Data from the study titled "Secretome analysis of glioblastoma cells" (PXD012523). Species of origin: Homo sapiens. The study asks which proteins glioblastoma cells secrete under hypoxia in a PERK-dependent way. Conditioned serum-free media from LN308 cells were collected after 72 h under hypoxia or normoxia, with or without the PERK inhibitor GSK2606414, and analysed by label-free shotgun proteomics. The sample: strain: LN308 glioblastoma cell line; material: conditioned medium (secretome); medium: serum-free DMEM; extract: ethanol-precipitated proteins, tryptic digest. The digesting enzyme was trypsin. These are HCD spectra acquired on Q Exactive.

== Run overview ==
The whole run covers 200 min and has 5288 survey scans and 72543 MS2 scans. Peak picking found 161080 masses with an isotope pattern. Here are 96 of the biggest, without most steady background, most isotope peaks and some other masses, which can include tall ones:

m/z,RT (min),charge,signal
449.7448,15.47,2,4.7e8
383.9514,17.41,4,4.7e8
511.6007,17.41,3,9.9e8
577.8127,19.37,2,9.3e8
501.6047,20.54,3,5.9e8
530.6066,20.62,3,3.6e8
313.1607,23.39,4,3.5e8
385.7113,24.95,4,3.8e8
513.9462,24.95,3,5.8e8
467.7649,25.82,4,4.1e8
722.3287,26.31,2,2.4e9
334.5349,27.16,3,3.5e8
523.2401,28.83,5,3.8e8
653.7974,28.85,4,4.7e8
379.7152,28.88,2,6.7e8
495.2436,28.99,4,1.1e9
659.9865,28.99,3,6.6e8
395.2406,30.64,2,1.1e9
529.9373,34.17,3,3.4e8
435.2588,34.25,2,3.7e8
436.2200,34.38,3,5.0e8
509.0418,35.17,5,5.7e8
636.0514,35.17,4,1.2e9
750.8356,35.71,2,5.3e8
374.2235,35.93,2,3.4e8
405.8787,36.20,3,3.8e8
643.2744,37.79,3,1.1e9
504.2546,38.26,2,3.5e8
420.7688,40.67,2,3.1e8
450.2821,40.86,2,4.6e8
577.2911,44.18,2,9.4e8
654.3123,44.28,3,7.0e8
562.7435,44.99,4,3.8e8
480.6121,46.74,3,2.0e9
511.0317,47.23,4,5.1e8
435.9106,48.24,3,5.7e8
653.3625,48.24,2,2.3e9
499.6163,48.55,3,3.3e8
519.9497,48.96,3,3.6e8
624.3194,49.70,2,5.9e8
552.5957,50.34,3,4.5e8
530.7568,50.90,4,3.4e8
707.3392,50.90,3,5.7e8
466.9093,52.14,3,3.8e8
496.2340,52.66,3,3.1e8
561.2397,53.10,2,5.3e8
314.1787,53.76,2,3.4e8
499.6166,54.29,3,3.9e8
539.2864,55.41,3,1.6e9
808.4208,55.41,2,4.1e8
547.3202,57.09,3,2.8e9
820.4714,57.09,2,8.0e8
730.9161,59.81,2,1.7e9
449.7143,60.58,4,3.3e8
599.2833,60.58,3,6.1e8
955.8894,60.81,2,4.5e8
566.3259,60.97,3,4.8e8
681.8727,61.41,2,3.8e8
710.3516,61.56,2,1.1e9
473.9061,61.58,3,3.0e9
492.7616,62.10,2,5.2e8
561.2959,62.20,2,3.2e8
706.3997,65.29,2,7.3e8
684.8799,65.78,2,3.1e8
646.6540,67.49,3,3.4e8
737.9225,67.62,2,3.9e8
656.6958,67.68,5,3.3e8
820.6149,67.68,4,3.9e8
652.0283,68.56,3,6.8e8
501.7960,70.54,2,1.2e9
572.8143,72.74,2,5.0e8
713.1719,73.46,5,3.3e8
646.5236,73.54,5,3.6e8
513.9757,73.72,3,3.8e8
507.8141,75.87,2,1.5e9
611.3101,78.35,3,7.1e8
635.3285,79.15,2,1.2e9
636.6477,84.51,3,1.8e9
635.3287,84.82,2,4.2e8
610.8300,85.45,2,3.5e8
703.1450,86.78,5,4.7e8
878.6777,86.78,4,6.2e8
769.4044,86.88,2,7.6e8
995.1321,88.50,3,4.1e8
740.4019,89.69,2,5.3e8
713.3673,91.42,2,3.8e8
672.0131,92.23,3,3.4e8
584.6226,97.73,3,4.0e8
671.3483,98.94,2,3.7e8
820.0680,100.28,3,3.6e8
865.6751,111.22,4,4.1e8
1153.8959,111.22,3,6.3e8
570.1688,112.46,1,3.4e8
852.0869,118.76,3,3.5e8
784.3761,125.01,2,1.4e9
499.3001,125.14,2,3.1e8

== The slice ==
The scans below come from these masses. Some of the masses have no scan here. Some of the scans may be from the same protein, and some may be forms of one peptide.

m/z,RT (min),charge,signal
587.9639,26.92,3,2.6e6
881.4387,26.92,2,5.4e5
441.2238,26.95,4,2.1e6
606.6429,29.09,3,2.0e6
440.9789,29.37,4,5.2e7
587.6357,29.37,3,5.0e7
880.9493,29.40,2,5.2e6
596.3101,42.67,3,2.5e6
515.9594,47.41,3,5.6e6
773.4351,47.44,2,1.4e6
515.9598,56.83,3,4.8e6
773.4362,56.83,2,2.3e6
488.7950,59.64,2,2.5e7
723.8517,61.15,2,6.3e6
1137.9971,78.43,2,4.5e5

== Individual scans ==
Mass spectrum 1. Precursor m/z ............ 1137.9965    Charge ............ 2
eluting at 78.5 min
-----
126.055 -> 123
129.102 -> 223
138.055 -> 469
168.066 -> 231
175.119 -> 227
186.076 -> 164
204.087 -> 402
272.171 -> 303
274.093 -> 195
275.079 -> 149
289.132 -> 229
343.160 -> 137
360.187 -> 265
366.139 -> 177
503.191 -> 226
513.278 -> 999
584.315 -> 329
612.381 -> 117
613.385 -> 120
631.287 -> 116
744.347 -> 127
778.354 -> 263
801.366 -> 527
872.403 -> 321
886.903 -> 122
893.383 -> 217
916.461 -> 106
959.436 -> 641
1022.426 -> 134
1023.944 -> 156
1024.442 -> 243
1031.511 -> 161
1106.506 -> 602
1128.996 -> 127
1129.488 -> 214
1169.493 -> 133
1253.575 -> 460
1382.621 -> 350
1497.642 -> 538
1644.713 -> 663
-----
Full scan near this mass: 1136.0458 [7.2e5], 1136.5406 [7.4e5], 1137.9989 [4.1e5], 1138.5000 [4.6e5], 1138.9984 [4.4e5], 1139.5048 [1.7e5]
Peak annotations:
ion	m/z
y(1)	175.119
y(2)	272.171
y(5)	513.278
y(6)	584.315
y(7)	744.347
y(8)	801.366
y(9)	872.403
y(10)	959.436
y(11)	1106.506
y(12)	1253.575
y(13)	1382.621
y(14)	1497.642
y(15)	1644.713
y(16)++	886.903
y(18)++	1023.944
b(3)	343.160
b(4)	503.191
b(5)	631.287
b(6)	778.354
b(7)	893.383
b(8)	1022.426
b(9)	1169.493
precursor-H2O++	1128.996
precursor-NH3++	1129.488
int. NC(cam)	275.079
int. C(cam)K	289.132
y(18)++ isotope	1024.442
ID: IN(deam)NC(cam)KFDEFFSAGC(cam)APGSPR
Confidence: moderate
Not ruled out: INN(deam)C(cam)KFDEFFSAGC(cam)APGSPR - very weak
Too few site-determining ions to place the modification firmly.
From: Serotransferrin (TF, Q29443, Bos taurus), a common contaminant

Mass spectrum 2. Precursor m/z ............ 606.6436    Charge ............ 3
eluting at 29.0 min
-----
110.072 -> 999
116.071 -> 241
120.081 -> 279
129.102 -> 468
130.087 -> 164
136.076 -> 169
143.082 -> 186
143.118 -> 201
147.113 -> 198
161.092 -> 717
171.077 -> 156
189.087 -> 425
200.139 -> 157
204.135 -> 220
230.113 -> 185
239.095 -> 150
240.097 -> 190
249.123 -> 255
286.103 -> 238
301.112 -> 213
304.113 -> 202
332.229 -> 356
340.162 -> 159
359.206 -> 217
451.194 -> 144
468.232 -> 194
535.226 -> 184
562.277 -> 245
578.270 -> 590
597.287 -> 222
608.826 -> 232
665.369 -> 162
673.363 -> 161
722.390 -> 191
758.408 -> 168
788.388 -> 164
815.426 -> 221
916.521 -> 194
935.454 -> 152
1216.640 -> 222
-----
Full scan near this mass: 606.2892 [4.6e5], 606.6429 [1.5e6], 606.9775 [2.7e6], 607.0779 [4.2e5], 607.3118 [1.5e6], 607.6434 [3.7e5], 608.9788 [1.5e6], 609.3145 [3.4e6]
Peak annotations:
ion	m/z
y(1)	147.113
y(2)	332.229
y(7)	916.521
y(9)	1216.640
y(9)++	608.826
y(10)++	665.369
y(11)++	722.390
y(13)++	815.426
b(2)	189.087
b(3)	304.113
y(1)-H2O	129.102
y(1)-NH3	130.087
b(2)-H2O	171.077
b(3)-H2O	286.103
a(2)	161.092
int. DAN	301.112
ID: TSDANINWNNLKDK(cam)K
Confidence: moderate
Not ruled out: TSDANINWNNLK(cam)DKK - very weak
Too few site-determining ions to place the modification firmly.
From: Serotransferrin (TF, Q29443, Bos taurus), a common contaminant, if the peptide is right

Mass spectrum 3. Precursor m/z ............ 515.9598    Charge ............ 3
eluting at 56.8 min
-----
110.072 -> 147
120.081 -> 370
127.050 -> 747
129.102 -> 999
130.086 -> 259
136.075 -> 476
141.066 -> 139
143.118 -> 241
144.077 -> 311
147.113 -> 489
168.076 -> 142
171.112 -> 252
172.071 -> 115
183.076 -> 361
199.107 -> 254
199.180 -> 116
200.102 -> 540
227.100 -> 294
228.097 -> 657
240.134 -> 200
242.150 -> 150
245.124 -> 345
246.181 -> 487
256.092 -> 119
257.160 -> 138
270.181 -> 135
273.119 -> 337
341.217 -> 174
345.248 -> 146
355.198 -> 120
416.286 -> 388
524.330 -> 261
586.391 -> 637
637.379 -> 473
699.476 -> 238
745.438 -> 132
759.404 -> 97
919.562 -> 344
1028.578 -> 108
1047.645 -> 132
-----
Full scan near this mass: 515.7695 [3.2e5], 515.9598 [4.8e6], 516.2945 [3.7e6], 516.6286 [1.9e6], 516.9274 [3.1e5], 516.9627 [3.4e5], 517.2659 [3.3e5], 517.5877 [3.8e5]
Peak annotations:
ion	m/z
y(1)	147.113
y(2)	246.181
y(3)	345.248
y(4)	416.286
y(6)	586.391
y(7)	699.476
y(9)	919.562
y(10)++	524.330
y(12)++	637.379
b(1)	172.071
b(2)	273.119
y(1)-H2O	129.102
y(1)-NH3	130.086
b(2)-NH3	256.092
a(1)	144.077
a(2)	245.124
int. AV-CO	143.118
int. AV	171.112
int. TP	199.107
int. PE	227.100
int. AVA	242.150
int. VAV	270.181
int. AVAV	341.217
int. PEK	355.198
immonium Y	136.075
ID: (cam)-NTPEKGYLAVAVVK
Confidence: strong
From: Serotransferrin (TF, Q29443, Bos taurus), a common contaminant

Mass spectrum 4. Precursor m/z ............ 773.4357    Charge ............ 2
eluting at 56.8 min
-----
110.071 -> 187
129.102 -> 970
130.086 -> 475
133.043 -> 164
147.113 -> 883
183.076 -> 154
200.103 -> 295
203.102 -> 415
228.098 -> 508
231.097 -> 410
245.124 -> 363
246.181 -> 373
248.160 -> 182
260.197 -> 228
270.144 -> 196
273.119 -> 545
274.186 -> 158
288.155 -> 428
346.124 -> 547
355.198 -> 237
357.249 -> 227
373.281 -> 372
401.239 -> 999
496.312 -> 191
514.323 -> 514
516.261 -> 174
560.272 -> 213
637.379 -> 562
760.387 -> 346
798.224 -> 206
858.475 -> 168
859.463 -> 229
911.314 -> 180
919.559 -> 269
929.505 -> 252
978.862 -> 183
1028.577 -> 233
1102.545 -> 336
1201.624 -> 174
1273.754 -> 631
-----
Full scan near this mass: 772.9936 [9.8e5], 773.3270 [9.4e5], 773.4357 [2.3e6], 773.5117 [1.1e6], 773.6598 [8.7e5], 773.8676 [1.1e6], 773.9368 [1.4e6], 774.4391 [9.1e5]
Peak annotations:
ion	m/z
y(1)	147.113
y(2)	246.181
y(9)	919.559
y(12)	1273.754
y(12)++	637.379
b(2)	273.119
b(9)++	516.261
b(11)	1201.624
y(1)-H2O	129.102
y(1)-NH3	130.086
a(2)	245.124
int. PEK	355.198
ID: (cam)-NTPEKGYLAVAVVK
Confidence: very weak
From: Serotransferrin (TF, Q29443, Bos taurus), a common contaminant, if the peptide is right

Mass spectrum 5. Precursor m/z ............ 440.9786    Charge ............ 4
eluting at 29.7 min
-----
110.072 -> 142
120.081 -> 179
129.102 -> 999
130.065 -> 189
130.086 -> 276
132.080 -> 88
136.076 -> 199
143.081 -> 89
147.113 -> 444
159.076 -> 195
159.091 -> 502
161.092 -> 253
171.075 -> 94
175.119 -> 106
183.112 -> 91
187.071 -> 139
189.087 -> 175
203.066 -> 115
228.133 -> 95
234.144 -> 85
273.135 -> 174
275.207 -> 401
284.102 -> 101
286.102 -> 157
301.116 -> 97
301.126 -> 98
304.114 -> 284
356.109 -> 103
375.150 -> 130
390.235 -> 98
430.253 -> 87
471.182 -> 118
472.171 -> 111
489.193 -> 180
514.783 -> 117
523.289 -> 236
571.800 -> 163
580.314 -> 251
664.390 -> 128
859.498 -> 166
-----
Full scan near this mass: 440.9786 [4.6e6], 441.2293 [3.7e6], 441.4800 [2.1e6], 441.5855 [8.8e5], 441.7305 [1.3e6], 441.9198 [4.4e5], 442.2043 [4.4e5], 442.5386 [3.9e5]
Peak annotations:
ion	m/z
y(1)	147.113
y(2)	275.207
y(3)	390.235
y(7)	859.498
y(7)++	430.253
y(8)++	523.289
y(9)++	580.314
b(2)	189.087
b(3)	304.114
b(4)	375.150
b(5)	489.193
y(1)-H2O	129.102
y(1)-NH3	130.086
y(8)-NH3++	514.783
y(9)-NH3++	571.800
b(2)-H2O	171.075
b(3)-H2O	286.102
b(5)-H2O	471.182
b(5)-NH3	472.171
a(2)	161.092
int. DA-CO	159.076
int. DA	187.071
int. SD	203.066
int. NI	228.133
int. DAN	301.116
immonium W	159.091
ID: TSDANINWNNLKDKK
Confidence: very strong
From: Serotransferrin (TF, Q29443, Bos taurus), a common contaminant

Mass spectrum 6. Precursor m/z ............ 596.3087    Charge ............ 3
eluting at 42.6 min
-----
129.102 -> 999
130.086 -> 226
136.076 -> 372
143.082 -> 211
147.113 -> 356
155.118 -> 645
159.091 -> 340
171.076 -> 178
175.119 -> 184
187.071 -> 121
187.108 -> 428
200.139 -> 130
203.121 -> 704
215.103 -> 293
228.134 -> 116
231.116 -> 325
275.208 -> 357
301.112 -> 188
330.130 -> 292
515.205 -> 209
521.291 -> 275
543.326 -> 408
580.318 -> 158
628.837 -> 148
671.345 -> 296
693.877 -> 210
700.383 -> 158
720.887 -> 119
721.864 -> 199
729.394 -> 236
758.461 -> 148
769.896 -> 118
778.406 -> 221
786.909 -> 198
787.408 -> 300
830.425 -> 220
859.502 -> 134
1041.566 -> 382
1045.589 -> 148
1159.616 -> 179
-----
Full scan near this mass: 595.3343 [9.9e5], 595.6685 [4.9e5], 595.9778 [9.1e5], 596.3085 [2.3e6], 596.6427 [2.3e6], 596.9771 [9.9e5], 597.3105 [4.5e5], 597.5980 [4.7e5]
Against scan 5, the neutral mass is about 26.02 Da heavier. Shared peaks include scan 5's y(1), y(2), y(7) and y(9)++. Moved by the same mass: that scan's b(2) to 215.103, b(3) to 330.130, b(5) to 515.205.
Peak annotations:
ion	m/z
y(1)	147.113
y(2)	275.208
y(7)	859.502
y(8)	1045.589
y(9)	1159.616
y(9)++	580.318
y(11)++	693.877
y(12)++	729.394
y(13)++	786.909
y(14)++	830.425
b(2)	215.103
b(3)	330.130
b(5)	515.205
y(1)-H2O	129.102
y(1)-NH3	130.086
y(12)-NH3++	720.887
y(13)-NH3++	778.406
a(2)	187.108
int. DAN	301.112
immonium W	159.091
y(13)++ isotope	787.408
ID: (+26)-TSDANINWNNLKDKK
Confidence: moderate
From: Serotransferrin (TF, Q29443, Bos taurus), a common contaminant, if the peptide is right

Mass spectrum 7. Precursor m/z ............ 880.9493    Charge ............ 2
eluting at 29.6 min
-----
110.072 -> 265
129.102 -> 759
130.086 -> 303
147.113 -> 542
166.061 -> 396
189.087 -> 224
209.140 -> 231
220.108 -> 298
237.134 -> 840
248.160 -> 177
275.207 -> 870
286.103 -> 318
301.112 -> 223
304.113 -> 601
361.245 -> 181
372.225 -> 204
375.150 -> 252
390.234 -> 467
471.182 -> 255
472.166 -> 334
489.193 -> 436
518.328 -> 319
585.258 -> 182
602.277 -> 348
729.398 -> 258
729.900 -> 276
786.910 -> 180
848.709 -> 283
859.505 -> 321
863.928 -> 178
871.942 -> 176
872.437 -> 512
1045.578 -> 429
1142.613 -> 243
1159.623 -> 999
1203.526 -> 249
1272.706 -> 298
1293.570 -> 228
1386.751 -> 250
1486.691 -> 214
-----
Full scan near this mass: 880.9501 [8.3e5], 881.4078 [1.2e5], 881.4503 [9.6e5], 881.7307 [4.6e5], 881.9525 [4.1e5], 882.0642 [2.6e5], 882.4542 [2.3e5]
The same neutral mass as scan 5, at another charge and at about the same time. Shared peaks include scan 5's b(2), b(3), b(4), b(5), y(1), y(2), y(3) and y(7).
Peak annotations:
ion	m/z
y(1)	147.113
y(2)	275.207
y(3)	390.234
y(4)	518.328
y(7)	859.505
y(8)	1045.578
y(9)	1159.623
y(10)	1272.706
y(11)	1386.751
y(12)++	729.398
y(13)++	786.910
b(2)	189.087
b(3)	304.113
b(4)	375.150
b(5)	489.193
b(6)	602.277
b(13)	1486.691
y(1)-H2O	129.102
y(1)-NH3	130.086
y(3)-H2O	372.225
b(3)-H2O	286.103
b(5)-H2O	471.182
b(5)-NH3	472.166
precursor-H2O++	871.942
precursor-NH3++	872.437
int. DAN	301.112
y(12)++ isotope	729.900
ID: TSDANINWNNLKDKK
Confidence: very strong
From: Serotransferrin (TF, Q29443, Bos taurus), a common contaminant

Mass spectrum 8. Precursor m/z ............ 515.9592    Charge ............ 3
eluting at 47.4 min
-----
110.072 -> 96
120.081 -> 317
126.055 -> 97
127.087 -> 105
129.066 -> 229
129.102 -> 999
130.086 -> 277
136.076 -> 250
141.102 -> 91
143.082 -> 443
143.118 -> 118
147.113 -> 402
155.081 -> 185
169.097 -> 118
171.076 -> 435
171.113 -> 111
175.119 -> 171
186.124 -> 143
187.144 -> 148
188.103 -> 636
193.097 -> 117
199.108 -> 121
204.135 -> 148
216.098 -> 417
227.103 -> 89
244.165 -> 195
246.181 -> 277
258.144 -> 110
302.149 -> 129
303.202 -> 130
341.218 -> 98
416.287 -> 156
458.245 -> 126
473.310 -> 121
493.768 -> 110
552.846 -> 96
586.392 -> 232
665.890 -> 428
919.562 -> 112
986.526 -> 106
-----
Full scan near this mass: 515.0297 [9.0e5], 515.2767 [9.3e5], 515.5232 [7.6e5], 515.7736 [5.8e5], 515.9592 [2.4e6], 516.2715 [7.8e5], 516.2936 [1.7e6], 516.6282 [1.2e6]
Same precursor as scan 3, but 9 min earlier. A modification may sit on another residue here, which would move the fragments between the two sites. Shared peaks include scan 3's y(1), y(2), y(4), y(6) and y(9).
Peak annotations:
ion	m/z
y(1)	147.113
y(2)	246.181
y(4)	416.287
y(6)	586.392
y(9)	919.562
y(10)++	552.846
y(12)++	665.890
b(2)	216.098
y(1)-H2O	129.102
y(1)-NH3	130.086
a(2)	188.103
int. AVAV	341.218
immonium Y	136.076
ID: NTPEK(cam)GYLAVAVVK
Confidence: moderate
From: Serotransferrin (TF, Q29443, Bos taurus), a common contaminant, if the peptide is right

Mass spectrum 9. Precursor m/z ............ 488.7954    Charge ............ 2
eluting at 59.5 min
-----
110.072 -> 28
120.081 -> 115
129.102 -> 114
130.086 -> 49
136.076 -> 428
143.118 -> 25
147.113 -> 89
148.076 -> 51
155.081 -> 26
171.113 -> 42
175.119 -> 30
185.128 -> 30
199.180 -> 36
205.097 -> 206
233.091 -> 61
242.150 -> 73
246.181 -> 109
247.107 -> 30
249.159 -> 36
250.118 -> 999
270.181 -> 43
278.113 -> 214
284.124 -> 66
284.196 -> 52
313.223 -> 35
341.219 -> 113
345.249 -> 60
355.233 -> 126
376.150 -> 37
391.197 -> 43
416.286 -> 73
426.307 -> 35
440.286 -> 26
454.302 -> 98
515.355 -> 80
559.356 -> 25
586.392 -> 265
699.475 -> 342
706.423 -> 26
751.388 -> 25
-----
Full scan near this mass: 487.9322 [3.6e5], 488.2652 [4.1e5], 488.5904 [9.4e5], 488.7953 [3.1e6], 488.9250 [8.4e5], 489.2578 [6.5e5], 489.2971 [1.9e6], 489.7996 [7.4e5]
Against scan 3, this peptide measures about 569.28 Da lighter. Recurring here: scan 3's y(1), y(2), y(3), y(4), y(6) and y(7).
Peak annotations:
ion	m/z
y(1)	147.113
y(2)	246.181
y(3)	345.249
y(4)	416.286
y(5)	515.355
y(6)	586.392
y(7)	699.475
b(2)	278.113
b(3)	391.197
y(1)-H2O	129.102
y(1)-NH3	130.086
a(2)	250.118
int. AV-CO	143.118
int. AV	171.113
int. LA	185.128
int. AVA	242.150
int. VAV	270.181
int. LAV	284.196
int. AVAV	341.219
int. LAVA	355.233
immonium Y	136.076
ID: (cam)-GYLAVAVVK
Confidence: moderate
From: Serotransferrin (TF, Q29443, Bos taurus), a common contaminant, if the peptide is right

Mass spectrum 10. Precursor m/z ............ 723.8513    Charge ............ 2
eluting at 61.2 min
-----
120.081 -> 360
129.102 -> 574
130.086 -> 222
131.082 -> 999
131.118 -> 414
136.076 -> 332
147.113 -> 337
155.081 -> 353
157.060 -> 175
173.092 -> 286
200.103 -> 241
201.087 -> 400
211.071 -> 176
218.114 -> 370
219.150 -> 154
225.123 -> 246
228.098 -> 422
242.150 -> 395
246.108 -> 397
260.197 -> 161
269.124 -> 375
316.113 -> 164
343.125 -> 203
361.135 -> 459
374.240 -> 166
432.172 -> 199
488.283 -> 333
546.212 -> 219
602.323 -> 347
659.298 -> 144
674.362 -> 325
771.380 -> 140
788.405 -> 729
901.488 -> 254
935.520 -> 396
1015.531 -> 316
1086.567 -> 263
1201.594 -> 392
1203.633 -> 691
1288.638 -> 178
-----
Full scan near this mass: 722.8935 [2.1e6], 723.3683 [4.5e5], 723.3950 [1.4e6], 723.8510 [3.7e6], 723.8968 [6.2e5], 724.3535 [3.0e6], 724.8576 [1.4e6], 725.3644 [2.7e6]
Peak annotations:
ion	m/z
y(1)	147.113
y(2)	260.197
y(3)	374.240
y(4)	488.283
y(5)	674.362
y(6)	788.405
y(7)	901.488
y(8)	1015.531
y(9)	1086.567
y(10)	1201.594
y(11)	1288.638
b(2)	246.108
b(3)	361.135
b(4)	432.172
b(5)	546.212
b(6)	659.298
y(1)-H2O	129.102
y(1)-NH3	130.086
y(6)-NH3	771.380
b(2)-H2O	228.098
b(3)-H2O	343.125
a(1)	131.082
a(2)	218.114
ID: (cam)-TSDANINWNNLK
Confidence: strong
From: Serotransferrin (TF, Q29443, Bos taurus), a common contaminant

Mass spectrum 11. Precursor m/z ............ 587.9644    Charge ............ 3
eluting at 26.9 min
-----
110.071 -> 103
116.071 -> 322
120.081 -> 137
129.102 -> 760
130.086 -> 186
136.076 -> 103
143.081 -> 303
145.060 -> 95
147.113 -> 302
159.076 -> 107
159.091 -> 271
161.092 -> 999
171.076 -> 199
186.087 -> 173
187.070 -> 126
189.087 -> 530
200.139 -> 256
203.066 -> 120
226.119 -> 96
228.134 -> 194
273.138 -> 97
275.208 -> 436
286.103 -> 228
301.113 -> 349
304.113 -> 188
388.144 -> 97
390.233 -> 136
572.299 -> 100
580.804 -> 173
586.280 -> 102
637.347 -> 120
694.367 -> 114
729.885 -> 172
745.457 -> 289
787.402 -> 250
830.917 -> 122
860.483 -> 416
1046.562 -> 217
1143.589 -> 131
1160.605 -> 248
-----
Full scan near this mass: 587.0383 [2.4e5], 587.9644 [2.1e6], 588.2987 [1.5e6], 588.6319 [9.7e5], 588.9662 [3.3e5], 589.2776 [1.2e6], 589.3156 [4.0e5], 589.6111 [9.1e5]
Relative to scan 5, this peptide measures about 0.99 Da heavier. Shared peaks include that scan's b(2), b(3), y(1), y(2) and y(3). Moved by the same mass, divided by the ion's charge: scan 5's y(7) to 860.483, y(9)++ to 580.804.
Peak annotations:
ion	m/z
y(1)	147.113
y(2)	275.208
y(3)	390.233
y(6)	745.457
y(7)	860.483
y(8)	1046.562
y(9)	1160.605
y(9)++	580.804
y(10)++	637.347
y(11)++	694.367
y(12)++	729.885
y(13)++	787.402
y(14)++	830.917
b(2)	189.087
b(3)	304.113
y(1)-H2O	129.102
y(1)-NH3	130.086
y(9)-NH3	1143.589
b(2)-H2O	171.076
b(3)-H2O	286.103
a(2)	161.092
int. DA-CO	159.076
int. AN	186.087
int. DA	187.070
int. NI-CO	200.139
int. SD	203.066
int. NI	228.134
int. DAN	301.113
int. SDAN	388.144
immonium W	159.091
ID: TSDANINWN(deam)NLKDKK
Confidence: strong
From: Serotransferrin (TF, Q29443, Bos taurus), a common contaminant

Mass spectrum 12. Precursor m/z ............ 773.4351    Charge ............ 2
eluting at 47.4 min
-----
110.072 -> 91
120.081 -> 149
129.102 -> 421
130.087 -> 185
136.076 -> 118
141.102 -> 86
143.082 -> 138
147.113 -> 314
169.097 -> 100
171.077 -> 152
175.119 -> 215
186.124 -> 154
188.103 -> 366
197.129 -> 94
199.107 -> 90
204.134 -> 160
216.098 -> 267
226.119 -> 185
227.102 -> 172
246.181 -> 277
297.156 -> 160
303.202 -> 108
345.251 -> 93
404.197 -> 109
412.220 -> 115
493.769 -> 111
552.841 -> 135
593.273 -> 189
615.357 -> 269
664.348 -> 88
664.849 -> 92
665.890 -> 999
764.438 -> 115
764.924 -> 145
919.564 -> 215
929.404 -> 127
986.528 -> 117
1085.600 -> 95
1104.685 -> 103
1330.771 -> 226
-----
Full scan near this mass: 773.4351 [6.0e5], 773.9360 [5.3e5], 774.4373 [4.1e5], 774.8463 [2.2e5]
Peak annotations:
ion	m/z
y(1)	147.113
y(2)	246.181
y(3)	345.251
y(9)	919.564
y(10)	1104.685
y(10)++	552.841
y(12)	1330.771
y(12)++	665.890
b(2)	216.098
y(1)-H2O	129.102
y(1)-NH3	130.087
a(2)	188.103
precursor-H2O++	764.438
precursor-NH3++	764.924
int. TP	199.107
int. PE	227.102
int. PEK(cam)	412.220
immonium Y	136.076
ID: NTPEK(cam)GYLAVAVVK
Confidence: weak
From: Serotransferrin (TF, Q29443, Bos taurus), a common contaminant, if the peptide is right

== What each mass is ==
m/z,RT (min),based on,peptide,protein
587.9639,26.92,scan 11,TSDANINWN(deam)NLKDKK,"TF of Bos taurus, a contaminant"
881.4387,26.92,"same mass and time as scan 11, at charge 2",TSDANINWN(deam)NLKDKK,"TF of Bos taurus, a contaminant"
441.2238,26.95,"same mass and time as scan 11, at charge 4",TSDANINWN(deam)NLKDKK,"TF of Bos taurus, a contaminant"
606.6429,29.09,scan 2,TSDANINWNNLKDK(cam)K (uncertain),"TF of Bos taurus, a contaminant, if the peptide is right"
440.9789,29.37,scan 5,TSDANINWNNLKDKK,"TF of Bos taurus, a contaminant"
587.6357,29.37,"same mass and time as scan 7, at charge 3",TSDANINWNNLKDKK,"TF of Bos taurus, a contaminant"
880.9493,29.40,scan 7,TSDANINWNNLKDKK,"TF of Bos taurus, a contaminant"
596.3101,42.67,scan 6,(+26)-TSDANINWNNLKDKK (uncertain),"TF of Bos taurus, a contaminant, if the peptide is right"
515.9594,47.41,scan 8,NTPEK(cam)GYLAVAVVK (uncertain),"TF of Bos taurus, a contaminant, if the peptide is right"
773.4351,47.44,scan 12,NTPEK(cam)GYLAVAVVK (only a guess),"TF of Bos taurus, a contaminant, if the peptide is right"
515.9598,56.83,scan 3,(cam)-NTPEKGYLAVAVVK,"TF of Bos taurus, a contaminant"
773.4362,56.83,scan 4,(cam)-NTPEKGYLAVAVVK (only a guess),"TF of Bos taurus, a contaminant, if the peptide is right"
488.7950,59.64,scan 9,(cam)-GYLAVAVVK (uncertain),"TF of Bos taurus, a contaminant, if the peptide is right"
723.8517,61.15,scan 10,(cam)-TSDANINWNNLK,"TF of Bos taurus, a contaminant"
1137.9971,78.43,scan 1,IN(deam)NC(cam)KFDEFFSAGC(cam)APGSPR (site uncertain),"TF of Bos taurus, a contaminant"

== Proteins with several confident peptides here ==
- Scans 1, 3, 5, 7, 10 and 11: 4 peptides of Serotransferrin (TF, Q29443, Bos taurus), a common contaminant. These scans cover residues 443-471 and 494-513 of its 704 residues. Scans 2, 4, 6, 8, 9 and 12 may belong here too.